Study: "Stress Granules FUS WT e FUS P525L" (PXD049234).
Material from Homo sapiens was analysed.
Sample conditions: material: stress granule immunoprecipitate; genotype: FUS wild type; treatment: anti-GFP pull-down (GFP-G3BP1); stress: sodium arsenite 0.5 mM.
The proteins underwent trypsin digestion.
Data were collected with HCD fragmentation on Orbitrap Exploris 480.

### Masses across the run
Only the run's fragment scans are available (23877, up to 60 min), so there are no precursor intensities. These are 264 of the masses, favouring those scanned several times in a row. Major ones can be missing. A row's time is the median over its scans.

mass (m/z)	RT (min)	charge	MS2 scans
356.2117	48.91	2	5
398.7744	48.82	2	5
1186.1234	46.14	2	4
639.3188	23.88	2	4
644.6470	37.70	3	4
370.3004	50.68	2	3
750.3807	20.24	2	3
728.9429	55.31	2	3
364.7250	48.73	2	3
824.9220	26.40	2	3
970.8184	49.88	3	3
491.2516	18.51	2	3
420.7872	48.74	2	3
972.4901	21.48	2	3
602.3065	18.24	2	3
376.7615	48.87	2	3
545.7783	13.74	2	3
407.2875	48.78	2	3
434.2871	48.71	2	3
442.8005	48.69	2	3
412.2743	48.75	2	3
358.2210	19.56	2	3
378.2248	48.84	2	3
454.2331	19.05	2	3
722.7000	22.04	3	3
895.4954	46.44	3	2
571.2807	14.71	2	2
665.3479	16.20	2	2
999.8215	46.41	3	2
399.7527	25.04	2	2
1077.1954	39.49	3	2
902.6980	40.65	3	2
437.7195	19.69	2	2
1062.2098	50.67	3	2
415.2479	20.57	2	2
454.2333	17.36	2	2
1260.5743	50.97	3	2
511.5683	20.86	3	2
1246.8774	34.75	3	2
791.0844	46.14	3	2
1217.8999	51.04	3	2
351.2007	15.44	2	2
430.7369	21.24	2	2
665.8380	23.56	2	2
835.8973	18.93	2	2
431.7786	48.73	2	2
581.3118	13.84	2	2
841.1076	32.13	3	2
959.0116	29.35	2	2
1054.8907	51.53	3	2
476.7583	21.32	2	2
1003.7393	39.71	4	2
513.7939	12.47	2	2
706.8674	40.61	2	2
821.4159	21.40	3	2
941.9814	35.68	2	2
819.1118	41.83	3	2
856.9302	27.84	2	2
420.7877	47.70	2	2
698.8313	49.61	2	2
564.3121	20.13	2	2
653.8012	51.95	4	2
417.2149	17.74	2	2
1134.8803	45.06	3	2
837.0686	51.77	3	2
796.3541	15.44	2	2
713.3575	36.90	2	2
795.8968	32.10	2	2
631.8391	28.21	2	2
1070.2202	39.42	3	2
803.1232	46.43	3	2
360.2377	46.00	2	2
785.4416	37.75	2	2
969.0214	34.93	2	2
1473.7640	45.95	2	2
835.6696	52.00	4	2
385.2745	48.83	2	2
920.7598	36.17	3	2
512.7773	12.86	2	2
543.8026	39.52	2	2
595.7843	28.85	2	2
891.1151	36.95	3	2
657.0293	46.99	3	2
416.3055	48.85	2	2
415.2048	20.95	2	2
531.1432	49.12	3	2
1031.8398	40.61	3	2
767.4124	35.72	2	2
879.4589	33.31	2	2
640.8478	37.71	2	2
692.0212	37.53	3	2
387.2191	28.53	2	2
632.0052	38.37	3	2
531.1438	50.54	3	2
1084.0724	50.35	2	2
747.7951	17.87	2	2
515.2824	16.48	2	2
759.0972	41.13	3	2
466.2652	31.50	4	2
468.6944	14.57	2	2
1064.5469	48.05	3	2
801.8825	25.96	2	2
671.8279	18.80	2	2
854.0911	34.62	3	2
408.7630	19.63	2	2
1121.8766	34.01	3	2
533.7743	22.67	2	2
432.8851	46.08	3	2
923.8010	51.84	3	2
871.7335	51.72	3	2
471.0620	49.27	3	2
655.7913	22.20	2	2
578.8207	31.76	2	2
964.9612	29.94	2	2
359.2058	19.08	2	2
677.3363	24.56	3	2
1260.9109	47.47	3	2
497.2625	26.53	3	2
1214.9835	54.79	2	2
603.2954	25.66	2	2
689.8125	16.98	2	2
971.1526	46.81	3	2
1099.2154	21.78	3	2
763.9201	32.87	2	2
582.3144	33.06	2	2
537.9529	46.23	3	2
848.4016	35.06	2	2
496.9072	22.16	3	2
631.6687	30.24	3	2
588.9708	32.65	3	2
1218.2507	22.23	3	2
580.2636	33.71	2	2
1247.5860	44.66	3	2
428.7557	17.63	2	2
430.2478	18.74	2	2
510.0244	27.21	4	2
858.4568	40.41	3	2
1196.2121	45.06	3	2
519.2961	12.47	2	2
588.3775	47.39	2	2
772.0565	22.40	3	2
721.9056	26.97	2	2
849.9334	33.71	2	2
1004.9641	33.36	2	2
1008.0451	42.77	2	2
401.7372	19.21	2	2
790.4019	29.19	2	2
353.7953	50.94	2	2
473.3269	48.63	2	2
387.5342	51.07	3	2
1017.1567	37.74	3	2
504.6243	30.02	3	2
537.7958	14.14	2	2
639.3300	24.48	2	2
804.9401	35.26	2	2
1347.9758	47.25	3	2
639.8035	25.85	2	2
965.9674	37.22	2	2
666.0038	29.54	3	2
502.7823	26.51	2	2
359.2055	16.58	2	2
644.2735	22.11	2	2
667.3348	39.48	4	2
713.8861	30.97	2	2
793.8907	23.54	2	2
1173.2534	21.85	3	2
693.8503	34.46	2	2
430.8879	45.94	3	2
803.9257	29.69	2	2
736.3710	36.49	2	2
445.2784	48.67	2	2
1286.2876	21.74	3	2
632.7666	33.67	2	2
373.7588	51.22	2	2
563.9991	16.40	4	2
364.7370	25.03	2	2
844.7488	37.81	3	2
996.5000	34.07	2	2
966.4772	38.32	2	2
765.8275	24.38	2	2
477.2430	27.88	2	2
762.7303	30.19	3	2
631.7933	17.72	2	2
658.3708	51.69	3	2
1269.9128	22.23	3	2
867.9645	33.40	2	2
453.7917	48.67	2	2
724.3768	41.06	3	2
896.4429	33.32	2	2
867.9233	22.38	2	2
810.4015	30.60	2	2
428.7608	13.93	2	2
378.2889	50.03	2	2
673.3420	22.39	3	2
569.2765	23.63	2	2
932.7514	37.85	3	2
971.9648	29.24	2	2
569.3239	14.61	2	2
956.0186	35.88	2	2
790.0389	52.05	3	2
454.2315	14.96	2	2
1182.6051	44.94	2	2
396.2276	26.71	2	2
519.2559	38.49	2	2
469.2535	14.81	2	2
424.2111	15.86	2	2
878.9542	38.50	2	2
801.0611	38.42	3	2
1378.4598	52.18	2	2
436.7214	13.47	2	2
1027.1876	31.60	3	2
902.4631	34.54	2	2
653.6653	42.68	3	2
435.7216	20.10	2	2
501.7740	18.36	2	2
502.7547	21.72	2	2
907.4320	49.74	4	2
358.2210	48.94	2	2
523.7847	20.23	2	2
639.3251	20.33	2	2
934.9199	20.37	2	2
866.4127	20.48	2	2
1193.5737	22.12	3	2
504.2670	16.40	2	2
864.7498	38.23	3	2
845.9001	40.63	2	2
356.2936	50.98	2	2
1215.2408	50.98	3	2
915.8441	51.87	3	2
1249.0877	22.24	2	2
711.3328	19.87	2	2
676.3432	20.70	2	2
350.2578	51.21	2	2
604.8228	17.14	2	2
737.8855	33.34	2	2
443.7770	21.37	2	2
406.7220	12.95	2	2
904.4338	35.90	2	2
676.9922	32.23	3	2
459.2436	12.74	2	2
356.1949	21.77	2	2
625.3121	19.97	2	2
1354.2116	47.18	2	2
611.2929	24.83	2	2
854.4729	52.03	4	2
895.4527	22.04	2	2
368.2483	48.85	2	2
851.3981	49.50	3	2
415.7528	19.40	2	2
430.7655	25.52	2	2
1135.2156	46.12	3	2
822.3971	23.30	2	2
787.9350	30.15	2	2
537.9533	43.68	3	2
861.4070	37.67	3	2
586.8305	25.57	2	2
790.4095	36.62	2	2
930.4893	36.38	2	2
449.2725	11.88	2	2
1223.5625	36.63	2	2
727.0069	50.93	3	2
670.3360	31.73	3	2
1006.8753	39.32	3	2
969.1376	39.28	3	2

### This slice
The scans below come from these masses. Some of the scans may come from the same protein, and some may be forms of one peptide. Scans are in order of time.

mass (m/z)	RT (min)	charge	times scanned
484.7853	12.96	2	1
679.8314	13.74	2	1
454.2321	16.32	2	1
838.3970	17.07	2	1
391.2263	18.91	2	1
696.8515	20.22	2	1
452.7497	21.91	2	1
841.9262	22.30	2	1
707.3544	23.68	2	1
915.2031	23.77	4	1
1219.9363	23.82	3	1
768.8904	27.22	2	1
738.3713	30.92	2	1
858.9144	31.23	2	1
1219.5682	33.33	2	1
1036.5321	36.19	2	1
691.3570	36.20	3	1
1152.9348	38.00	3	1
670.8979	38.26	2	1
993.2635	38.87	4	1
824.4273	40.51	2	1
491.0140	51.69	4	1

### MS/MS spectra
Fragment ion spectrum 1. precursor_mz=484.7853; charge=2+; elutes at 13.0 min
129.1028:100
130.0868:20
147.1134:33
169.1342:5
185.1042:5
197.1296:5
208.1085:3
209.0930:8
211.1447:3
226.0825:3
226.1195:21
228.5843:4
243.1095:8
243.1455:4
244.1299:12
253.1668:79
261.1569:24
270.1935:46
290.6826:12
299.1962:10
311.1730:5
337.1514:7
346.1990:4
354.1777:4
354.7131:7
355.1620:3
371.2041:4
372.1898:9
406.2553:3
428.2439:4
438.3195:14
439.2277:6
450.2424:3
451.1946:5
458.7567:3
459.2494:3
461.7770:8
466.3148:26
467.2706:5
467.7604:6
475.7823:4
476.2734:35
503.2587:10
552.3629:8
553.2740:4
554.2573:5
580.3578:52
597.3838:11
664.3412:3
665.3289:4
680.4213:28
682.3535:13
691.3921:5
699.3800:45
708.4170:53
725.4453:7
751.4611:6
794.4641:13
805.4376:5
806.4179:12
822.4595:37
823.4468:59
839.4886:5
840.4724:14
Ion assignments: 147.1134 [y1 +K]; 261.1569 [y2 +N]; 503.2587 [y4 +NQ]; 699.3800 [y6 +PV]; 428.2439 [y7^2+ +R]; 270.1935 [b2 +LR]; 466.3148 [b4 +PV]; 580.3578 [b5 +N]; 290.6826 [b5^2+]; 708.4170 [b6 +Q]; 354.7131 [b6^2+]; 822.4595 [b7 +N]; 129.1028 [y1-H2O]; 130.0868 [y1-NH3]; 243.1455 [y2-H2O]; 244.1299 [y2-NH3]; 371.2041 [y3-H2O]; 372.1898 [y3-NH3]; 682.3535 [y6-NH3]; 253.1668 [b2-NH3]; 691.3921 [b6-NH3]; 346.1990 [b6-NH3^2+]; 805.4376 [b7-NH3]; 438.3195 [a4]; 552.3629 [a5]; 680.4213 [a6]; 794.4641 [a7]; 475.7823 [prec-H2O^2+]; 476.2734 [prec-NH3^2+]; 169.1342 [internal PV-CO]; 197.1296 [internal PV]; 243.1095 [internal NQ]; 311.1730 [internal PVN]; 439.2277 [internal PVNQ]; 467.2706 [internal RPVN]; 553.2740 [internal PVNQN]
Suggested sequence: LRPVNQNK
Reliability: confident, 99%
Source protein: RNA-binding protein FXR1 (FXR1, P51114)

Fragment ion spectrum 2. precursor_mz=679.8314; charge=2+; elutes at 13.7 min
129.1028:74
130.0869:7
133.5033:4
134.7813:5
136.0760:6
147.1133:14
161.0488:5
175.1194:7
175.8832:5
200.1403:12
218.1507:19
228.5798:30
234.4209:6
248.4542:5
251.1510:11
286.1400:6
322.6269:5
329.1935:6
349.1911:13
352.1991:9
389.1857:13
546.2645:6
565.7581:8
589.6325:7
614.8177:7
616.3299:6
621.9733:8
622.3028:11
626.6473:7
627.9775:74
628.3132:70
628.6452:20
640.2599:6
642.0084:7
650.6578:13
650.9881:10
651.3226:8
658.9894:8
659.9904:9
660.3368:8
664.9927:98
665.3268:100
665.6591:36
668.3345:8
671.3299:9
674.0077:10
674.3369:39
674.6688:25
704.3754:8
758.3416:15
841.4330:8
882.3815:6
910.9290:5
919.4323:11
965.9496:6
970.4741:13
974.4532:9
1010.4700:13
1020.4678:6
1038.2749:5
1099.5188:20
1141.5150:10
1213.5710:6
Ion assignments: 147.1133 [y1 +K]; 218.1507 [y2 +A]; 349.1911 [y3 +M]; 704.3754 [y6 +QQV]; 841.4330 [y7 +H]; 970.4741 [y8 +E]; 1099.5188 [y9 +E]; 389.1857 [b3 +MKE]; 1010.4700 [b8]; 1141.5150 [b9 +M]; 129.1028 [y1-H2O]; 130.0869 [y1-NH3]; 200.1403 [y2-H2O]
Suggested sequence: MKEEHQQVMAK
Reliability: probable, 90%
Source protein: Centrosomal protein of 164 kDa (CEP164, Q9UPV0)

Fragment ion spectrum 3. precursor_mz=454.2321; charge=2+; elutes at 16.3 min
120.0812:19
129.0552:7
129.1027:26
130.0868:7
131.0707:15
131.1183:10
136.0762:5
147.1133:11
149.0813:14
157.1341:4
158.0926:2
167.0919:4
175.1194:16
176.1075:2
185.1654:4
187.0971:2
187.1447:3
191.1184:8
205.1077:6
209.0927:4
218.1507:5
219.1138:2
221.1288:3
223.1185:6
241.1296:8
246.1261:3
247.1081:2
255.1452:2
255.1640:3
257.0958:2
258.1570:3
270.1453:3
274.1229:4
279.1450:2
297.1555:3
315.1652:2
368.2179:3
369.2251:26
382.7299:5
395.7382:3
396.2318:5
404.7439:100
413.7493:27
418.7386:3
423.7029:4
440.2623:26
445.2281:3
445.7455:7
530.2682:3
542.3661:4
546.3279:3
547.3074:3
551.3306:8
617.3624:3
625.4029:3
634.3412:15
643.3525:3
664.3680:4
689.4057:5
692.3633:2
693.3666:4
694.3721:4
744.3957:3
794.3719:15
Ion assignments: 147.1133 [y1 +K]; 218.1507 [y2 +A]; 547.3074 [y5 +SLE]; 634.3412 [y6 +S]; 794.3719 [y7 +C[+57.0215]]; 274.1229 [b2 +LC[+57.0215]]; 129.1027 [y1-H2O]; 130.0868 [y1-NH3]; 246.1261 [a2]; 445.2281 [prec-H2O^2+]
Suggested sequence: LC[+57.0215]SSLEAK
Reliability: probable, 90%
Source protein: Centrosomal protein of 164 kDa (CEP164, Q9UPV0)

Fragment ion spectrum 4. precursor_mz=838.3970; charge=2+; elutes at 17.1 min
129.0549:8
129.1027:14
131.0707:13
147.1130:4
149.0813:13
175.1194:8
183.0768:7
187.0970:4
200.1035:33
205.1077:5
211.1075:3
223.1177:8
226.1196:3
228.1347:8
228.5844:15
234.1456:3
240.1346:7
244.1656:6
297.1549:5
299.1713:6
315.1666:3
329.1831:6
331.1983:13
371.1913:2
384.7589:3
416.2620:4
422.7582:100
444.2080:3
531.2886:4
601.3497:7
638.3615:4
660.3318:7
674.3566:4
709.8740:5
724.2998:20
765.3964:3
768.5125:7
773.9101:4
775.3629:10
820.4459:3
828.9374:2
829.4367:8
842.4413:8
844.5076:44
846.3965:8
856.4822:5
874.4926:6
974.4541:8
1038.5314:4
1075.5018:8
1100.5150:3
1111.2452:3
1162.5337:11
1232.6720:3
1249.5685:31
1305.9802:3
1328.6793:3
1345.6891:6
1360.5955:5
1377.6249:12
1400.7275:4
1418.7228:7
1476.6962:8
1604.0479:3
Ion assignments: 175.1194 [y1 +R]; 416.2620 [y3 +QI]; 531.2886 [y4 +D]; 660.3318 [y5 +E]; 775.3629 [y6 +D]; 846.3965 [y7 +A]; 974.4541 [y8 +Q]; 1075.5018 [y9 +T]; 1162.5337 [y10 +S]; 1249.5685 [y11 +S]; 1377.6249 [y12 +Q]; 1476.6962 [y13 +V]; 200.1035 [b2 +AQ]; 299.1713 [b3 +V]; 1360.5955 [y12-NH3]; 183.0768 [b2-NH3]; 297.1549 [internal VQS-H2O]; 315.1666 [internal VQS]
Suggested sequence: AQVQSSTQADEDQIR
Reliability: confident, 99%
Source protein: Centrosomal protein of 164 kDa (CEP164, Q9UPV0)

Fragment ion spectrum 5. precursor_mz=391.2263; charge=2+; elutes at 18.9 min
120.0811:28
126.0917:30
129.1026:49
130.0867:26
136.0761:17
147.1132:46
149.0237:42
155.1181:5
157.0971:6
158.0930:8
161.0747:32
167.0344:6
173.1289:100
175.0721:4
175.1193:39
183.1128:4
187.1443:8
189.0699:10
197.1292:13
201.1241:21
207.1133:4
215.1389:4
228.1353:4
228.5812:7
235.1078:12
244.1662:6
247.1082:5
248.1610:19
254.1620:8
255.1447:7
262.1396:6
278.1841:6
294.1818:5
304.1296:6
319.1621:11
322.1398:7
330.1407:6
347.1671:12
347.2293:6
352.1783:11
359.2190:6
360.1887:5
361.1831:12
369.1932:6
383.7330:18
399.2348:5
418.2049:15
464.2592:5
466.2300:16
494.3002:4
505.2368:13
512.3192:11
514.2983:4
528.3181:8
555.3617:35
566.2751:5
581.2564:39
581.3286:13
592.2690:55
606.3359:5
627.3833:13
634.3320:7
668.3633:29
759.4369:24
Ion assignments: 147.1132 [y1 +K]; 248.1610 [y2 +T]; 347.2293 [y3 +V]; 494.3002 [y4 +F]; 581.3286 [y5 +S]; 668.3633 [y6 +S]; 201.1241 [b2 +LS]; 129.1026 [y1-H2O]; 130.0867 [y1-NH3]; 183.1128 [b2-H2O]; 173.1289 [a2]; 304.1296 [internal SSF-H2O]; 322.1398 [internal SSF]; 120.0811 [immonium F]
Suggested sequence: LSSFVTK
Reliability: confident, 99%
Source protein: Multifunctional protein CAD (CAD, P27708) (or a close relative)

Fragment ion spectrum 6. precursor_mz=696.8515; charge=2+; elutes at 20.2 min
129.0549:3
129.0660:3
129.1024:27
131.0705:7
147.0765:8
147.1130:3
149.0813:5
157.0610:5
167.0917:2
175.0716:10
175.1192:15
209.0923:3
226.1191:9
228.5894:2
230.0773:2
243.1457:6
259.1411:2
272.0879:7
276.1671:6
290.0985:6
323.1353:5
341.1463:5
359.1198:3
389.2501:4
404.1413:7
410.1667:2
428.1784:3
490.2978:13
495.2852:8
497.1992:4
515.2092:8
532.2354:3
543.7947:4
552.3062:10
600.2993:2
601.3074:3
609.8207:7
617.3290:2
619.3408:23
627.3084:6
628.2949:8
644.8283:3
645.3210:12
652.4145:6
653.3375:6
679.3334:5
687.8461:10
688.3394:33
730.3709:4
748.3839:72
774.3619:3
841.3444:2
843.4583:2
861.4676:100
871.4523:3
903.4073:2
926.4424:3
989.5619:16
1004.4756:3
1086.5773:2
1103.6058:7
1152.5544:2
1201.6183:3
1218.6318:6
Ion assignments: 175.1192 [y1 +R]; 276.1671 [y2 +T]; 389.2501 [y3 +L]; 490.2978 [y4 +T]; 619.3408 [y5 +E]; 748.3839 [y6 +E]; 861.4676 [y7 +L]; 989.5619 [y8 +K]; 495.2852 [y8^2+]; 1103.6058 [y9 +N]; 552.3062 [y9^2+]; 1218.6318 [y10 +D]; 609.8207 [y10^2+]; 653.3375 [y11^2+ +S]; 175.0716 [b2 +SS]; 290.0985 [b3 +D]; 404.1413 [b4 +N]; 532.2354 [b5 +K]; 645.3210 [b6 +L]; 774.3619 [b7 +E]; 903.4073 [b8 +E]; 259.1411 [y2-NH3]; 730.3709 [y6-H2O]; 843.4583 [y7-H2O]; 1086.5773 [y9-NH3]; 543.7947 [y9-NH3^2+]; 601.3074 [y10-NH3^2+]; 644.8283 [y11-NH3^2+]; 157.0610 [b2-H2O]; 272.0879 [b3-H2O]; 515.2092 [b5-NH3]; 627.3084 [b6-H2O]; 628.2949 [b6-NH3]; 147.0765 [a2]; 617.3290 [a6]; 687.8461 [prec-H2O^2+]; 688.3394 [prec-NH3^2+]; 230.0773 [internal DN]; 243.1457 [internal NK]
Suggested sequence: SSDNKLEETLTR
Reliability: confident, 99%
Source protein: ATP-dependent RNA helicase DDX50 (DDX50, Q9BQ39)

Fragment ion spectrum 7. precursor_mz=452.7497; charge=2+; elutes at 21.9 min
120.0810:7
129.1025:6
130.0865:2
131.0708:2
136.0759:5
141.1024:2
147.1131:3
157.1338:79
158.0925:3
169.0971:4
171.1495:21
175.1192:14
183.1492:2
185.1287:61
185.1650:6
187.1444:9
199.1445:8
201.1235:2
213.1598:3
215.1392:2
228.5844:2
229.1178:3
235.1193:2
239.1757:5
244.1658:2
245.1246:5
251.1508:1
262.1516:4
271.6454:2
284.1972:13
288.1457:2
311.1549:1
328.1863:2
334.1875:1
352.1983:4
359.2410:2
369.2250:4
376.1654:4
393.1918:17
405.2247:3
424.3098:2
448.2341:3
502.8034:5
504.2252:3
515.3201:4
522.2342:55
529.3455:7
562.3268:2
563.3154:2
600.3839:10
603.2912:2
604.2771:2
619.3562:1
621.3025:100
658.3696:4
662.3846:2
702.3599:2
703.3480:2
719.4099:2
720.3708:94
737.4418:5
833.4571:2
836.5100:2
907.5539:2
Ion assignments: 175.1192 [y1 +R]; 262.1516 [y2 +S]; 393.1918 [y3 +M]; 522.2342 [y4 +E]; 621.3025 [y5 +V]; 311.1549 [y5^2+]; 720.3708 [y6 +V]; 833.4571 [y7 +L]; 185.1287 [b2 +AL]; 284.1972 [b3 +V]; 158.0925 [y1-NH3]; 245.1246 [y2-NH3]; 376.1654 [y3-NH3]; 504.2252 [y4-H2O]; 603.2912 [y5-H2O]; 604.2771 [y5-NH3]; 702.3599 [y6-H2O]; 703.3480 [y6-NH3]; 157.1338 [a2]; 171.1495 [internal VV-CO]; 185.1650 [internal LV-CO]; 199.1445 [internal VV]; 201.1235 [internal VE-CO]; 213.1598 [internal LV]; 229.1178 [internal VE]; 328.1863 [internal VVE]
Suggested sequence: ALVVEMSR
Reliability: probable, 90%

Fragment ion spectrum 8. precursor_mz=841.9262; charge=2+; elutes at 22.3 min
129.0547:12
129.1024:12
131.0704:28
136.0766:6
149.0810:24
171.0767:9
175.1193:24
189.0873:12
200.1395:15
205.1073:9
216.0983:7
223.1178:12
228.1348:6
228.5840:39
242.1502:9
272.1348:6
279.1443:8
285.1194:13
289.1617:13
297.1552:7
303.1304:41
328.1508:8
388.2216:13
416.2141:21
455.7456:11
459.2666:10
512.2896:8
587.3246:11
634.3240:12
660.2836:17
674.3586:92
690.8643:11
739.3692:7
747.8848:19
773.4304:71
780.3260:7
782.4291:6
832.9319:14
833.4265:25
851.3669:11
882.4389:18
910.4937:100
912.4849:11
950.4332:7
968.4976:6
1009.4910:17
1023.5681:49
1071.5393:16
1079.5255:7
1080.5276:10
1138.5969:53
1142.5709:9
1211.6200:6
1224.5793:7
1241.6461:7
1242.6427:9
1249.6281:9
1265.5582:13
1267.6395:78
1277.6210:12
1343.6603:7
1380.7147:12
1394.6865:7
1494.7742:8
Ion assignments: 175.1193 [y1 +R]; 289.1617 [y2 +N]; 459.2666 [y4 +AV]; 587.3246 [y5 +Q]; 674.3586 [y6 +S]; 773.4304 [y7 +V]; 910.4937 [y8 +H]; 455.7456 [y8^2+]; 1023.5681 [y9 +L]; 512.2896 [y9^2+]; 1138.5969 [y10 +D]; 1267.6395 [y11 +E]; 634.3240 [y11^2+]; 1380.7147 [y12 +I]; 690.8643 [y12^2+]; 1494.7742 [y13 +N]; 747.8848 [y13^2+]; 189.0873 [b2 +ST]; 303.1304 [b3 +N]; 416.2141 [b4 +I]; 660.2836 [b6 +ED]; 1009.4910 [b9 +LHV]; 1224.5793 [b11 +SQ]; 1394.6865 [b13 +AV]; 272.1348 [y2-NH3]; 1249.6281 [y11-H2O]; 739.3692 [y13-NH3^2+]; 171.0767 [b2-H2O]; 285.1194 [b3-H2O]; 1277.6210 [b12-H2O]; 388.2216 [a4]; 832.9319 [prec-H2O^2+]; 200.1395 [internal NI-CO]; 216.0983 [internal TN]; 228.1348 [internal NI]; 833.4265 [prec-H2O^2+ isotope]
Suggested sequence: STNIEDLHVSQAVNR
Reliability: confident, 99%
Source protein: Centrosomal protein 20 (CEP20, Q96NB1)

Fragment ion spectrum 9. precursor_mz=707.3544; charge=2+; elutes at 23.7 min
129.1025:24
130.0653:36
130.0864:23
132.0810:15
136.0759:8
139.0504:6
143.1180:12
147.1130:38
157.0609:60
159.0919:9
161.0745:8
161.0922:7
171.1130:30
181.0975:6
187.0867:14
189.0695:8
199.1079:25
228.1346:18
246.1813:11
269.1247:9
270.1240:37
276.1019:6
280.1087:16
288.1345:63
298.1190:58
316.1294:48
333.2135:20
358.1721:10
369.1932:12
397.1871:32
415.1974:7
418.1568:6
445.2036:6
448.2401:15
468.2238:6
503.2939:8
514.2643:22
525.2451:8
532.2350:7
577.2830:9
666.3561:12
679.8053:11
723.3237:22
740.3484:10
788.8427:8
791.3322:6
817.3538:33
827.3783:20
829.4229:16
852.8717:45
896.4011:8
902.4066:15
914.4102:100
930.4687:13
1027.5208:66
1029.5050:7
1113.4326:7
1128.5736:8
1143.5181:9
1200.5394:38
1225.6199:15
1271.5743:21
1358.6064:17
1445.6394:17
Ion assignments: 503.2939 [y5]; 666.3561 [y6 +Y]; 829.4229 [y7 +Y]; 930.4687 [y8 +T]; 1027.5208 [y9 +P]; 514.2643 [y9^2+]; 1128.5736 [y10 +T]; 1225.6199 [y11 +P]; 161.0922 [a2]; 136.0759 [immonium Y]
Suggested sequence: STPTPTYYGSLAR
Reliability: probable, 90%
Source protein: Centrosomal protein of 164 kDa (CEP164, Q9UPV0)

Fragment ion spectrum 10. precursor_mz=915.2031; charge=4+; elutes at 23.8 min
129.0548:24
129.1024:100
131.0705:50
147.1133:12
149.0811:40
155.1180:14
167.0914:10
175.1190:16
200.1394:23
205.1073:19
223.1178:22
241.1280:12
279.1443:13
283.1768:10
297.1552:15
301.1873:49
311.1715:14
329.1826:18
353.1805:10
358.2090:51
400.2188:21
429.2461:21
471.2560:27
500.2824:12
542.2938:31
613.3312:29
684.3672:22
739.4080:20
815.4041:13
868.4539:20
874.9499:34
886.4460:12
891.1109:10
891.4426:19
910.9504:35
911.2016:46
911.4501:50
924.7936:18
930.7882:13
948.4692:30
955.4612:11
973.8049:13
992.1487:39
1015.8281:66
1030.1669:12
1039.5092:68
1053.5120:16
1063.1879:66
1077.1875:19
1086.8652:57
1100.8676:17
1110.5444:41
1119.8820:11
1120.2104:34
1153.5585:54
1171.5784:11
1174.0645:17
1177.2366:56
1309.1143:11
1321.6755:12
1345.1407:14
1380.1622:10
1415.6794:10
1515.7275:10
Ion assignments: 147.1133 [y1 +K]; 301.1873 [y3 +PG]; 358.2090 [y4 +G]; 429.2461 [y5 +A]; 500.2824 [y6 +A]; 739.4080 [y9 +PAA]; 868.4539 [y10 +E]; 1321.6755 [y14]; 874.9499 [y18^2+]; 1174.0645 [y24^2+]; 891.1109 [y27^3+ +PAR]; 924.7936 [y28^3+ +T]; 948.4692 [y29^3+ +A]; 992.1487 [y30^3+ +M]; 1015.8281 [y31^3+ +A]; 1039.5092 [y32^3+ +A]; 1063.1879 [y33^3+ +A]; 1086.8652 [y34^3+ +A]; 1110.5444 [y35^3+ +A]; 1153.5585 [y36^3+ +E]; 1177.2366 [y37^3+ +A]; 200.1394 [b2 +KA]; 329.1826 [b3 +E]; 400.2188 [b4 +A]; 471.2560 [b5 +A]; 542.2938 [b6 +A]; 613.3312 [b7 +A]; 684.3672 [b8 +A]; 815.4041 [b9 +M]; 886.4460 [b10 +A]; 955.4612 [b20^2+]; 930.7882 [b28^3+]; 973.8049 [b29^3+ +E]; 1053.5120 [b32^3+ +PAA]; 1077.1875 [b33^3+ +A]; 1100.8676 [b34^3+ +A]; 1119.8820 [b35^3+ +G]; 129.1024 [y1-H2O]; 283.1768 [y3-H2O]; 311.1715 [b3-H2O]; 910.9504 [prec-NH3^4+]; 297.1552 [internal AAGP]; 891.4426 [y27^3+ isotope]; 911.2016 [prec-NH3^4+ isotope]; 911.4501 [prec-NH3^4+ 2nd isotope]; 1120.2104 [b35^3+ isotope]
Suggested sequence: KAEAAAAAMATPARPGEAEDAAERPLQDEPAAAAGPGK
Reliability: confident, 99%
Source protein: Zinc finger CCHC domain-containing protein 3 (ZCCHC3, Q9NUD5)

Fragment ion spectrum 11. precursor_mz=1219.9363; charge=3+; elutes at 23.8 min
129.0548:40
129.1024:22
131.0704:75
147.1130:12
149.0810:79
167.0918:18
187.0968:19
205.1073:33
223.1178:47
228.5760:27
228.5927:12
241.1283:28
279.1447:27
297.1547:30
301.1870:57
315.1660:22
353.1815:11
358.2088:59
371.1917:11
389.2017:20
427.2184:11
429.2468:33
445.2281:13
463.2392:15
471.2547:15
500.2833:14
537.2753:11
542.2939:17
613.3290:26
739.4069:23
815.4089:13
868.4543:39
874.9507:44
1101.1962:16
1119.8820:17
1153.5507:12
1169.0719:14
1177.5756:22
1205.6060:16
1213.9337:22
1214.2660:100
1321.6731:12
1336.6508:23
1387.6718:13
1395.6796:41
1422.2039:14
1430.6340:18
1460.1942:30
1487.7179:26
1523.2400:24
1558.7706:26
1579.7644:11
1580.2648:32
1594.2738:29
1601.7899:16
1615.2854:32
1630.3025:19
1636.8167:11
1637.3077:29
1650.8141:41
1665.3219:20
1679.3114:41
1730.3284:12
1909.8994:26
The same neutral mass as scan 10, in a different charge state and at about the same time. The peaks in common include that scan's y3, y4, y5, y6, y9, y10, y14 and y18^2+.
Ion assignments: 147.1130 [y1 +K]; 301.1870 [y3 +PG]; 358.2088 [y4 +G]; 429.2468 [y5 +A]; 500.2833 [y6 +A]; 739.4069 [y9 +PAA]; 868.4543 [y10 +E]; 1321.6731 [y14]; 874.9507 [y18^2+]; 1422.2039 [y29^2+]; 1487.7179 [y30^2+ +M]; 1523.2400 [y31^2+ +A]; 1558.7706 [y32^2+ +A]; 1594.2738 [y33^2+ +A]; 1665.3219 [y35^2+ +AA]; 471.2547 [b5]; 542.2939 [b6 +A]; 613.3290 [b7 +A]; 815.4089 [b9 +AM]; 1909.8994 [b20]; 1169.0719 [b24^2+]; 1395.6796 [b28^2+]; 1460.1942 [b29^2+ +E]; 1579.7644 [b32^2+ +PAA]; 1615.2854 [b33^2+ +A]; 1650.8141 [b34^2+ +A]; 1679.3114 [b35^2+ +G]; 129.1024 [y1-H2O]; 1213.9337 [prec-H2O^3+]; 1214.2660 [prec-NH3^3+]; 297.1547 [internal AAGP]; 1580.2648 [b32^2+ isotope]
Suggested sequence: KAEAAAAAMATPARPGEAEDAAERPLQDEPAAAAGPGK
Reliability: probable, 90%
Source protein: Zinc finger CCHC domain-containing protein 3 (ZCCHC3, Q9NUD5)

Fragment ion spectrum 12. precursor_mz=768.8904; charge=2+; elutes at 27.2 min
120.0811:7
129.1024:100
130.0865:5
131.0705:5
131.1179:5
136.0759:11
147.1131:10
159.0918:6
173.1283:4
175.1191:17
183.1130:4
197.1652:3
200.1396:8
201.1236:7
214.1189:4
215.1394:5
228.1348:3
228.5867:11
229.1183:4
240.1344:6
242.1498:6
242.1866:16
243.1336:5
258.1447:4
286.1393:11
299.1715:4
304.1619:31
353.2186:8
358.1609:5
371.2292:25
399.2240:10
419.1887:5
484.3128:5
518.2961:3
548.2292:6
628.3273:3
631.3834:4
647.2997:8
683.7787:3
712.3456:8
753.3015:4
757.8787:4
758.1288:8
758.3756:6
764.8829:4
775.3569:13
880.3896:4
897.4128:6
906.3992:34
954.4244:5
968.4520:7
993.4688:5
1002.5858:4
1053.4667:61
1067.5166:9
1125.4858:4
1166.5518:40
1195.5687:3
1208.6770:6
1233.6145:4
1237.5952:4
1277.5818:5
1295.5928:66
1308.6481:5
Ion assignments: 175.1191 [y1 +R]; 304.1619 [y2 +E]; 419.1887 [y3 +D]; 548.2292 [y4 +E]; 647.2997 [y5 +V]; 775.3569 [y6 +Q]; 906.3992 [y7 +M]; 1053.4667 [y8 +F]; 1166.5518 [y9 +I]; 1295.5928 [y10 +E]; 712.3456 [y11^2+ +K]; 242.1866 [b2 +LK]; 371.2292 [b3 +E]; 484.3128 [b4 +I]; 631.3834 [b5 +F]; 1233.6145 [b10]; 1277.5818 [y10-H2O]; 353.2186 [b3-H2O]; 200.1396 [internal QV-CO]; 201.1236 [internal VE-CO]; 215.1394 [internal EI-CO]; 228.1348 [internal QV]; 229.1183 [internal VE]; 240.1344 [internal KE-H2O]; 243.1336 [internal EI]; 258.1447 [internal KE]; 518.2961 [internal KEIF]; 120.0811 [immonium F]
Suggested sequence: LKEIFMQVEDER
Reliability: confident, 99%
Source protein: Myosin-10 (MYH10, P35580)

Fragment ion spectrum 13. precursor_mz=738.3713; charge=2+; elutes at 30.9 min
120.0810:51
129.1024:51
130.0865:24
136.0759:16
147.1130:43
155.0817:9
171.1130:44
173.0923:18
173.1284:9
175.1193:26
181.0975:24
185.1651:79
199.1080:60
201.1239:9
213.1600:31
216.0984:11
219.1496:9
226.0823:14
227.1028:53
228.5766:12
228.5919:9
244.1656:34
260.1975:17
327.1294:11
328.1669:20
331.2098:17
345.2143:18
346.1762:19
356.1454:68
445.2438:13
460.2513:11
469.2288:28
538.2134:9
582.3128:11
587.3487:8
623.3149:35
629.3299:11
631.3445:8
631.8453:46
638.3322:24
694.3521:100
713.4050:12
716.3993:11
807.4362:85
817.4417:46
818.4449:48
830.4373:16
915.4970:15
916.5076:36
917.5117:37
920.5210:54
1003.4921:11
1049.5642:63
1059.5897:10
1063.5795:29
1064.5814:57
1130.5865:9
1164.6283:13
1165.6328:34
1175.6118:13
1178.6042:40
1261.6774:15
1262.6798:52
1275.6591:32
Ion assignments: 175.1193 [y1 +R]; 331.2098 [y3 +GV]; 460.2513 [y4 +E]; 623.3149 [y5 +Y]; 694.3521 [y6 +A]; 807.4362 [y7 +L]; 920.5210 [y8 +L]; 1049.5642 [y9 +E]; 1178.6042 [y10 +E]; 1275.6591 [y11 +P]; 638.3322 [y11^2+]; 629.3299 [y11-H2O^2+]; 538.2134 [b5-H2O]; 173.0923 [a2]; 356.1454 [internal PEE]; 469.2288 [internal PEEL]; 582.3128 [internal PEELL]; 136.0759 [immonium Y]
Suggested sequence: EAPEELLAYEGVR
Reliability: confident, 99%
Source protein: Transducin beta-like protein 3 (TBL3, Q12788)

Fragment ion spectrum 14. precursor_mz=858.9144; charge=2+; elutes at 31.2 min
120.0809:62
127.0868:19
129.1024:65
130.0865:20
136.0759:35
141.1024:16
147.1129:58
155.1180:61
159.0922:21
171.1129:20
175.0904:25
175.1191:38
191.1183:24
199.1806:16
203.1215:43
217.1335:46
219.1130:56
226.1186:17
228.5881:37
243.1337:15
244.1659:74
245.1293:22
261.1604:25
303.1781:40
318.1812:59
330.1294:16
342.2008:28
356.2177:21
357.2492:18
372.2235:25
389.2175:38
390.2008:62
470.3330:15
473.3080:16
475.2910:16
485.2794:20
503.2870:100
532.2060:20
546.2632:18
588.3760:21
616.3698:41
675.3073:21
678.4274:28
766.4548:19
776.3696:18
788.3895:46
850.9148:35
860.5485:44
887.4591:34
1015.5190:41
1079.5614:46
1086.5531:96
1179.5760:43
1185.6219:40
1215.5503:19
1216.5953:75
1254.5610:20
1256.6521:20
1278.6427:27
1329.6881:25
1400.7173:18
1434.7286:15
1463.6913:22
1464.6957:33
Ion assignments: 175.1191 [y1 +R]; 303.1781 [y2 +Q]; 546.2632 [y4 +QD]; 675.3073 [y5 +E]; 788.3895 [y6 +L]; 887.4591 [y7 +V]; 1015.5190 [y8 +Q]; 1086.5531 [y9 +A]; 1185.6219 [y10 +V]; 1256.6521 [y11 +A]; 532.2060 [b5]; 175.0904 [a2]; 330.1294 [internal EEA]; 342.2008 [internal VLE]
Suggested sequence: AMEEAVAQVLEQDQR
Reliability: confident, 99%
Source protein: Centrosomal protein of 164 kDa (CEP164, Q9UPV0)

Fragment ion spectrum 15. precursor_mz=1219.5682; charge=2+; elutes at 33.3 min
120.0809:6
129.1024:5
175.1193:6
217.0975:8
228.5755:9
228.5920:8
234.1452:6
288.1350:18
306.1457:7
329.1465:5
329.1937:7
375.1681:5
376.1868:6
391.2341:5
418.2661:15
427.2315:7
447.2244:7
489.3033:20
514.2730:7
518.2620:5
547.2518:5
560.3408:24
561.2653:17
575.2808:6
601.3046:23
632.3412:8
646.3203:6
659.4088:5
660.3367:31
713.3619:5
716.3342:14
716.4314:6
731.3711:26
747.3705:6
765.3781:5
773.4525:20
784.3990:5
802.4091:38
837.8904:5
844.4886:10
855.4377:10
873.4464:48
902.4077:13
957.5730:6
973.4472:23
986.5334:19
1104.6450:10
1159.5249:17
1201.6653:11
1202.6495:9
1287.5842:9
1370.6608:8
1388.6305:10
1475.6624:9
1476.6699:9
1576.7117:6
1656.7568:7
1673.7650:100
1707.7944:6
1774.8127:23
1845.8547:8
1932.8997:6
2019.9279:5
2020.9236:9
Ion assignments: 175.1193 [y1 +R]; 329.1937 [y3 +GP]; 514.2730 [y5 +GQ]; 601.3046 [y6 +S]; 716.3342 [y7 +D]; 902.4077 [y8 +W]; 973.4472 [y9 +A]; 1159.5249 [y10 +W]; 1287.5842 [y11 +Q]; 1388.6305 [y12 +T]; 1475.6624 [y13 +S]; 1576.7117 [y14 +T]; 1673.7650 [y15 +P]; 1774.8127 [y16 +T]; 1845.8547 [y17 +A]; 1932.8997 [y18 +S]; 2019.9279 [y19 +S]; 306.1457 [b3 +FSA]; 765.3781 [b8]; 1656.7568 [y15-NH3]; 217.0975 [b2-H2O]; 288.1350 [b3-H2O]; 575.2808 [b6-H2O]; 646.3203 [b7-H2O]; 747.3705 [b8-H2O]; 120.0809 [immonium F]; 1476.6699 [y13 isotope]; 2020.9236 [y19 isotope]
Suggested sequence: FSALSSATPTSTQWAWDSGQGPR
Reliability: confident, 99%
Source protein: Centrosomal protein of 164 kDa (CEP164, Q9UPV0)

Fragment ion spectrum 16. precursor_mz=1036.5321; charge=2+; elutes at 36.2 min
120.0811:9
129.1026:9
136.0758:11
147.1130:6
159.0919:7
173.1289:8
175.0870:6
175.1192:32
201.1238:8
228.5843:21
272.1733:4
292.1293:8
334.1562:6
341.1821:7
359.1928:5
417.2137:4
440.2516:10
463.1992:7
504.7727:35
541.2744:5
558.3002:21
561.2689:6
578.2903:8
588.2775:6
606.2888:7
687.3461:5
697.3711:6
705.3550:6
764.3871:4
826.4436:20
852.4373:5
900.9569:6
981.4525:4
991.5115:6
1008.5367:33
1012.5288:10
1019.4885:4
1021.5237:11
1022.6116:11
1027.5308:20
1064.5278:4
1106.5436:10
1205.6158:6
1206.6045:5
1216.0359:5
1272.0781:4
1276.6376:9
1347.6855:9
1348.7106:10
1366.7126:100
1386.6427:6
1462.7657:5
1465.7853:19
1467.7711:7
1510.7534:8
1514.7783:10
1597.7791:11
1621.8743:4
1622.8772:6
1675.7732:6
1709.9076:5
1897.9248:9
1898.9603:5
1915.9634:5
Ion assignments: 175.1192 [y1 +R]; 558.3002 [y5]; 1008.5367 [y8 +FFR]; 764.3871 [y13^2+]; 900.9569 [y16^2+ +SVS]; 201.1238 [b2 +SL]; 359.1928 [b4 +AS]; 1064.5278 [b11]; 1514.7783 [b14 +FFR]; 541.2744 [y5-NH3]; 697.3711 [y6-NH3]; 991.5115 [y8-NH3]; 1106.5436 [y9-NH3]; 1205.6158 [y10-NH3]; 1276.6376 [y11-NH3]; 1347.6855 [y12-NH3]; 1510.7534 [y13-NH3]; 1597.7791 [y14-NH3]; 341.1821 [b4-H2O]; 440.2516 [b5-H2O]; 173.1289 [a2]; 1027.5308 [prec-H2O^2+]; 120.0811 [immonium F]; 136.0758 [immonium Y]
Suggested sequence: SLASVSYAAVDFFRPSAQR
Reliability: probable, 90%
Source protein: ATP-dependent RNA helicase DDX50 (DDX50, Q9BQ39)

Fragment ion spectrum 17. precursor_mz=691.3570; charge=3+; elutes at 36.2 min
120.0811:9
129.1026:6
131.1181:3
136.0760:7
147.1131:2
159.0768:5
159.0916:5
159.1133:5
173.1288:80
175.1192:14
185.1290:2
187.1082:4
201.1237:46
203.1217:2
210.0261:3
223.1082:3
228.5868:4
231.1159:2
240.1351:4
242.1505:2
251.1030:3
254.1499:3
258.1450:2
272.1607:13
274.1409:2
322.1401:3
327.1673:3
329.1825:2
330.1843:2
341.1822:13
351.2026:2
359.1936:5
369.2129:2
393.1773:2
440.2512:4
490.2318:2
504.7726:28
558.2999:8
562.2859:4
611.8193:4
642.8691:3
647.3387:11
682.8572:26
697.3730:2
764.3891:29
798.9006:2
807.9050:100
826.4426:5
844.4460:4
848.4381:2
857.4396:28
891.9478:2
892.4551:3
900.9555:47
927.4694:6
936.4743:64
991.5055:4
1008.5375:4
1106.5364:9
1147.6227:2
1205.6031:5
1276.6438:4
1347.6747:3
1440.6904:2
Same neutral mass as scan 16, at another charge and at about the same time. Recurring here: scan 16's b2, b4, y1, y5, y8, y13^2+ and y16^2+.
Ion assignments: 175.1192 [y1 +R]; 558.2999 [y5]; 1008.5375 [y8 +FFR]; 504.7726 [y8^2+]; 562.2859 [y9^2+ +D]; 611.8193 [y10^2+ +V]; 647.3387 [y11^2+ +A]; 682.8572 [y12^2+ +A]; 764.3891 [y13^2+ +Y]; 807.9050 [y14^2+ +S]; 857.4396 [y15^2+ +V]; 900.9555 [y16^2+ +S]; 936.4743 [y17^2+ +A]; 201.1237 [b2 +SL]; 272.1607 [b3 +A]; 359.1936 [b4 +S]; 697.3730 [y6-NH3]; 844.4460 [y7-NH3]; 991.5055 [y8-NH3]; 1106.5364 [y9-NH3]; 1205.6031 [y10-NH3]; 1276.6438 [y11-NH3]; 1347.6747 [y12-NH3]; 798.9006 [y14-H2O^2+]; 848.4381 [y15-H2O^2+]; 891.9478 [y16-H2O^2+]; 927.4694 [y17-H2O^2+]; 254.1499 [b3-H2O]; 341.1822 [b4-H2O]; 440.2512 [b5-H2O]; 173.1288 [a2]; 159.0768 [internal AS]; 159.1133 [internal SV-CO]; 185.1290 [internal LA]; 187.1082 [internal SV]; 223.1082 [internal SY-CO]; 240.1351 [internal ASV-H2O]; 242.1505 [internal AAV]; 251.1030 [internal SY]; 258.1450 [internal ASV]; 274.1409 [internal SVS]; 322.1401 [internal SYA]; 393.1773 [internal SYAA]; 120.0811 [immonium F]; 136.0760 [immonium Y]; 892.4551 [y16-H2O^2+ isotope]
Suggested sequence: SLASVSYAAVDFFRPSAQR
Reliability: confident, 99%
Source protein: ATP-dependent RNA helicase DDX50 (DDX50, Q9BQ39)

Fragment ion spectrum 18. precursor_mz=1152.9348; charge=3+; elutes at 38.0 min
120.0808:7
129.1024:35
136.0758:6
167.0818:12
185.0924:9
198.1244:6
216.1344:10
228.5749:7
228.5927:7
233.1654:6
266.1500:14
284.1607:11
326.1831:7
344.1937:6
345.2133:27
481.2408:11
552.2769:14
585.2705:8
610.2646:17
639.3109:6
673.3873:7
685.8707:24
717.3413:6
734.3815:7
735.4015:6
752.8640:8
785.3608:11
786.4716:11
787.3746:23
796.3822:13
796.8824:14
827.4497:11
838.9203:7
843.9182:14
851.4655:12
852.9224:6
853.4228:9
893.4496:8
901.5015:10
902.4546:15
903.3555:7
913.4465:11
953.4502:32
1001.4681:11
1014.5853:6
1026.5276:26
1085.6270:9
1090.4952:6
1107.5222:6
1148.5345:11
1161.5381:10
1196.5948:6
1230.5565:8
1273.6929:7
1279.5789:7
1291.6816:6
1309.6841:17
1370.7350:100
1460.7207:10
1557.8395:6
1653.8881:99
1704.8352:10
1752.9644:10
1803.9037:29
Ion assignments: 345.2133 [y3 +PTK]; 673.3873 [y6 +SQI]; 786.4716 [y7 +L]; 901.5015 [y8 +D]; 1014.5853 [y9 +L]; 1085.6270 [y10 +A]; 1273.6929 [y12 +GM]; 1370.7350 [y13 +P]; 685.8707 [y13^2+]; 735.4015 [y14^2+ +V]; 1653.8881 [y16 +PS]; 827.4497 [y16^2+]; 1752.9644 [y17 +V]; 344.1937 [b4]; 785.3608 [b8]; 953.4502 [b10 +PA]; 1107.5222 [b12 +PG]; 717.3413 [b16^2+]; 752.8640 [b17^2+ +A]; 796.3822 [b18^2+ +S]; 1704.8352 [b19 +I]; 852.9224 [b19^2+]; 1803.9037 [b20 +V]; 902.4546 [b20^2+]; 129.1024 [y1-H2O]; 326.1831 [b4-H2O]; 1090.4952 [b12-NH3]; 787.3746 [b18-H2O^2+]; 843.9182 [b19-H2O^2+]; 893.4496 [b20-H2O^2+]; 167.0818 [internal PS-H2O]; 185.0924 [internal PS]; 198.1244 [internal SK-H2O]; 216.1344 [internal SK]; 266.1500 [internal PAP]; 284.1607 [internal VPS]; 481.2408 [internal PGPTGA]; 585.2705 [internal PGMALD]; 610.2646 [internal PPSC[+57.0215]PA]; 796.8824 [b18^2+ isotope]; 853.4228 [b19^2+ isotope]
Suggested sequence: AGSKPPSC[+57.0215]PAPGPTGAASIVPSVPGMALDLSQIPTK
Reliability: confident, 99%
Source protein: 2'-5'-oligoadenylate synthase 3 (OAS3, Q9Y6K5)

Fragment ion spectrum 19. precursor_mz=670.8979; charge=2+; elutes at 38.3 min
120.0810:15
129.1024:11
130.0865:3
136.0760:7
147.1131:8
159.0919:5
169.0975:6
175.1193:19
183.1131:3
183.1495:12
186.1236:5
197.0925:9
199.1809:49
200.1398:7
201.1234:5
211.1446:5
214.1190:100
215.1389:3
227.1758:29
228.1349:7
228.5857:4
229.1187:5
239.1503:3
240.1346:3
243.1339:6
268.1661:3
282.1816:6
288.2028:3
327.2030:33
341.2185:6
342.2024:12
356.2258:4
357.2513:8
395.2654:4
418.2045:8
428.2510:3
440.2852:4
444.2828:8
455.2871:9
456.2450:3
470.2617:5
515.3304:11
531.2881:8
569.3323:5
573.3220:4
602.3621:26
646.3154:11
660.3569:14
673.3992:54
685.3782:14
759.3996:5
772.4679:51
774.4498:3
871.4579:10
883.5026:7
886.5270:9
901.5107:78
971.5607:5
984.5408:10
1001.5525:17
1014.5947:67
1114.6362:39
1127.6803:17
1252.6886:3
Ion assignments: 175.1193 [y1 +R]; 288.2028 [y2 +L]; 515.3304 [y5 +GAV]; 602.3621 [y6 +S]; 673.3992 [y7 +A]; 772.4679 [y8 +V]; 901.5107 [y9 +E]; 1014.5947 [y10 +L]; 1127.6803 [y11 +I]; 214.1190 [b2 +VN]; 327.2030 [b3 +I]; 440.2852 [b4 +L]; 569.3323 [b5 +E]; 197.0925 [b2-NH3]; 186.1236 [a2]; 200.1398 [internal NI-CO]; 201.1234 [internal EV-CO]; 215.1389 [internal LE-CO]; 228.1349 [internal NI]; 229.1187 [internal EV]; 243.1339 [internal LE]; 341.2185 [internal NIL]; 342.2024 [internal LEV]; 470.2617 [internal NILE]
Suggested sequence: VNILEVASGAVLR
Reliability: confident, 99%
Source protein: Transducin beta-like protein 3 (TBL3, Q12788)
Probable second peptide in the scan: IILDLISESPIK (2+, m/z 670.91): 147.1131 [y1]; 227.1758 [b2]; 357.2513 [y3]; 444.2828 [y4]; 455.2871 [b4]; 573.3220 [y5]; 660.3569 [y6]; 886.5270 [y8]; 1001.5525 [y9]; 1114.6362 [y10]

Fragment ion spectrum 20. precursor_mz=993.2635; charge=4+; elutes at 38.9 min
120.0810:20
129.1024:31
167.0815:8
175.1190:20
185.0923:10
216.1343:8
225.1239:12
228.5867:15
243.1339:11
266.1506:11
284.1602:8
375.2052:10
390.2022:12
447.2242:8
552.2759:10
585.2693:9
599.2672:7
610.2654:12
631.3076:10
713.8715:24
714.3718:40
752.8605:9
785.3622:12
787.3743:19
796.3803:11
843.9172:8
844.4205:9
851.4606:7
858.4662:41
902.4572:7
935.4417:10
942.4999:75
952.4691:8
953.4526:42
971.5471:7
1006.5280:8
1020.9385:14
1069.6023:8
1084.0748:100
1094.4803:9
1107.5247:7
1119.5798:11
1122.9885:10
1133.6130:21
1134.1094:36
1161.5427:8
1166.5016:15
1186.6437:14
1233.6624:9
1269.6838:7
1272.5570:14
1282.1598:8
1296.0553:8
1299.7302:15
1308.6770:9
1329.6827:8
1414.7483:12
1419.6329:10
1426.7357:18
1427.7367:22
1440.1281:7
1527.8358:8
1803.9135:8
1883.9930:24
Compared with scan 18, the neutral mass is about 513.24 Da heavier. Recurring here: that scan's b8, b10, b12, b17^2+, b18^2+, b20 and b20^2+. Moved by the same mass: scan 18's y3 to 858.4662 (y7 here), y6 to 1186.6437 (y10 here), y7 to 1299.7302 (y11 here), y8 to 1414.7483 (y12 here), y9 to 1527.8358 (y13 here).
Ion assignments: 175.1190 [y1 +R]; 858.4662 [y7]; 971.5471 [y8 +I]; 1186.6437 [y10 +SQ]; 1299.7302 [y11 +L]; 1414.7483 [y12 +D]; 1527.8358 [y13 +L]; 1883.9930 [y17]; 942.4999 [y17^2+]; 1084.0748 [y20^2+ +PSV]; 1133.6130 [y21^2+ +V]; 1233.6624 [y23^2+ +SI]; 1006.5280 [y30^3+]; 785.3622 [b8]; 953.4526 [b10 +PA]; 1107.5247 [b12 +PG]; 752.8605 [b17^2+]; 796.3803 [b18^2+ +S]; 1803.9135 [b20 +IV]; 902.4572 [b20^2+]; 935.4417 [b10-H2O]; 787.3743 [b18-H2O^2+]; 843.9172 [b19-H2O^2+]; 167.0815 [internal PS-H2O]; 185.0923 [internal PS]; 216.1343 [internal SK]; 225.1239 [internal EL-H2O]; 243.1339 [internal EL]; 266.1506 [internal PAP]; 284.1602 [internal VPS]; 585.2693 [internal PGMALD]; 610.2654 [internal PPSC[+57.0215]PA]; 844.4205 [b19-H2O^2+ isotope]; 1134.1094 [y21^2+ isotope]
Suggested sequence: AGSKPPSC[+57.0215]PAPGPTGAASIVPSVPGMALDLSQIPTKELDR
Reliability: probable, 90%
Source protein: 2'-5'-oligoadenylate synthase 3 (OAS3, Q9Y6K5)

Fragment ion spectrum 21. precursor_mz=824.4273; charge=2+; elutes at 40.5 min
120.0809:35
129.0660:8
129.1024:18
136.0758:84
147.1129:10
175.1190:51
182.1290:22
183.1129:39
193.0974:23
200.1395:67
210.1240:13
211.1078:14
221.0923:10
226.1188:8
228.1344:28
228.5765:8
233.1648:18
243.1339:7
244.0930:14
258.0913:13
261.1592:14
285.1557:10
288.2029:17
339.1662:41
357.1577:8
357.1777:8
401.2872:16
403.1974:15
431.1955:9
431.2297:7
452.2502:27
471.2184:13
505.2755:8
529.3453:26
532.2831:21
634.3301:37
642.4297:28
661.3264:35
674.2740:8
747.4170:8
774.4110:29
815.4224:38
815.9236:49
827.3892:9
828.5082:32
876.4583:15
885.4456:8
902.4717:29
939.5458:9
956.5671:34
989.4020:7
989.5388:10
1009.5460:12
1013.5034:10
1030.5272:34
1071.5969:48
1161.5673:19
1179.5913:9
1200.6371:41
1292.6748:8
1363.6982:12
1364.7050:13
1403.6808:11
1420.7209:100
Ion assignments: 175.1190 [y1 +R]; 288.2029 [y2 +L]; 401.2872 [y3 +L]; 529.3453 [y4 +Q]; 642.4297 [y5 +L]; 828.5082 [y6 +W]; 956.5671 [y7 +Q]; 1071.5969 [y8 +D]; 1200.6371 [y9 +E]; 1363.6982 [y10 +Y]; 1420.7209 [y11 +G]; 228.1344 [b2 +QV]; 285.1557 [b3 +G]; 939.5458 [y7-NH3]; 210.1240 [b2-H2O]; 211.1078 [b2-NH3]; 431.1955 [b4-NH3]; 674.2740 [b6-H2O]; 989.4020 [b8-NH3]; 200.1395 [a2]; 815.4224 [prec-H2O^2+]; 193.0974 [internal GY-CO]; 221.0923 [internal GY]; 244.0930 [internal DQ]; 136.0758 [immonium Y]; 815.9236 [prec-H2O^2+ isotope]; 1364.7050 [y10 isotope]
Suggested sequence: QVGYEDQWLQLLR
Reliability: confident, 99%
Source protein: Multifunctional procollagen lysine hydroxylase and glycosyltransferase LH3 (PLOD3, O60568)
Probable second peptide in the scan: INNEIDQLMNQMQQIETQQR (3+, m/z 825.40): 471.2184 [b4]; 532.2831 [y4]; 661.3264 [y5]; 774.4110 [y6]; 827.3892 [b7]; 902.4717 [y7]; 1030.5272 [y8]; 1161.5673 [y9]

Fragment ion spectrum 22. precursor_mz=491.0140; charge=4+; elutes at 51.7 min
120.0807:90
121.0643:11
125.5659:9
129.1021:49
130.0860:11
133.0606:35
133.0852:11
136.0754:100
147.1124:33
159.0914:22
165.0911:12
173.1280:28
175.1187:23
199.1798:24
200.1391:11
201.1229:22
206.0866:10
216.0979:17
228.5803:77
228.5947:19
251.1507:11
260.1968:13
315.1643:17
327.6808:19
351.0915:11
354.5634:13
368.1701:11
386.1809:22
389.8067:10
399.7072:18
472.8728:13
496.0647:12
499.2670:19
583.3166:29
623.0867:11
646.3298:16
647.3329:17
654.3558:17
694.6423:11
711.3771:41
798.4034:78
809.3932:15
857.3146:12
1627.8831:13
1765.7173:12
Ion assignments: 147.1124 [y1 +K]; 260.1968 [y2 +L]; 583.3166 [y5 +GEH]; 654.3558 [y6 +A]; 327.6808 [y6^2+]; 711.3771 [y7 +G]; 798.4034 [y8 +S]; 399.7072 [y8^2+]; 386.1809 [b3 +TFH]; 499.2670 [b4 +I]; 646.3298 [b5 +F]; 809.3932 [b6 +Y]; 129.1021 [y1-H2O]; 130.0860 [y1-NH3]; 368.1701 [b3-H2O]; 173.1280 [internal LS-CO]; 201.1229 [internal LS]; 216.0979 [internal SGA]; 251.1507 [internal HI]; 120.0807 [immonium F]; 136.0754 [immonium Y]
Suggested sequence: TFHIFYQLLSGAGEHLK
Reliability: confident, 99%
Source protein: Myosin-10 (MYH10, P35580)

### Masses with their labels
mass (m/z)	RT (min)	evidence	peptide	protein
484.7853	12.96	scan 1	LRPVNQNK	FXR1
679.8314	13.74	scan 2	MKEEHQQVMAK	CEP164
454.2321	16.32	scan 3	LC[+57.0215]SSLEAK	CEP164
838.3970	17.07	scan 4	AQVQSSTQADEDQIR	CEP164
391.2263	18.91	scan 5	LSSFVTK	CAD (or a close relative)
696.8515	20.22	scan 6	SSDNKLEETLTR	DDX50
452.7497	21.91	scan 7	ALVVEMSR	-
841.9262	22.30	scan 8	STNIEDLHVSQAVNR	CEP20
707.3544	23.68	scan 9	STPTPTYYGSLAR	CEP164
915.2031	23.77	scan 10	KAEAAAAAMATPARPGEAEDAAERPLQDEPAAAAGPGK	ZCCHC3
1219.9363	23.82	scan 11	KAEAAAAAMATPARPGEAEDAAERPLQDEPAAAAGPGK	ZCCHC3
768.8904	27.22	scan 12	LKEIFMQVEDER	MYH10
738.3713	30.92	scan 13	EAPEELLAYEGVR	TBL3
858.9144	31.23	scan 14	AMEEAVAQVLEQDQR	CEP164
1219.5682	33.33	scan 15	FSALSSATPTSTQWAWDSGQGPR	CEP164
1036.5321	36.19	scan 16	SLASVSYAAVDFFRPSAQR	DDX50
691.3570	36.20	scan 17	SLASVSYAAVDFFRPSAQR	DDX50
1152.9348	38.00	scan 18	AGSKPPSC[+57.0215]PAPGPTGAASIVPSVPGMALDLSQIPTK	OAS3
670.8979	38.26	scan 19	VNILEVASGAVLR	TBL3
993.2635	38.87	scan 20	AGSKPPSC[+57.0215]PAPGPTGAASIVPSVPGMALDLSQIPTKELDR	OAS3
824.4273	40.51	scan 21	QVGYEDQWLQLLR	PLOD3
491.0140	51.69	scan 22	TFHIFYQLLSGAGEHLK	MYH10

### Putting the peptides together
- Scans 2, 3, 4, 9, 14 and 15: 6 peptides of Centrosomal protein of 164 kDa (CEP164, Q9UPV0). These scans cover residues 594-608, 675-689, 777-784, 854-864 and 1308-1343 of its 1460 residues.
- Scans 6, 16 and 17: 2 peptides of ATP-dependent RNA helicase DDX50 (DDX50, Q9BQ39). These scans cover residues 121-132 and 533-551 of its 737 residues.
- Scans 12 and 22: 2 peptides of Myosin-10 (MYH10, P35580). These scans cover residues 280-296 and 1851-1862 of its 1976 residues.
- Scans 13 and 19: 2 peptides of Transducin beta-like protein 3 (TBL3, Q12788). These scans cover residues 47-59 and 742-754 of its 808 residues.
- Scans 18 and 20: 2 peptides of 2'-5'-oligoadenylate synthase 3 (OAS3, Q9Y6K5). These scans cover residues 379-418 of its 1087 residues.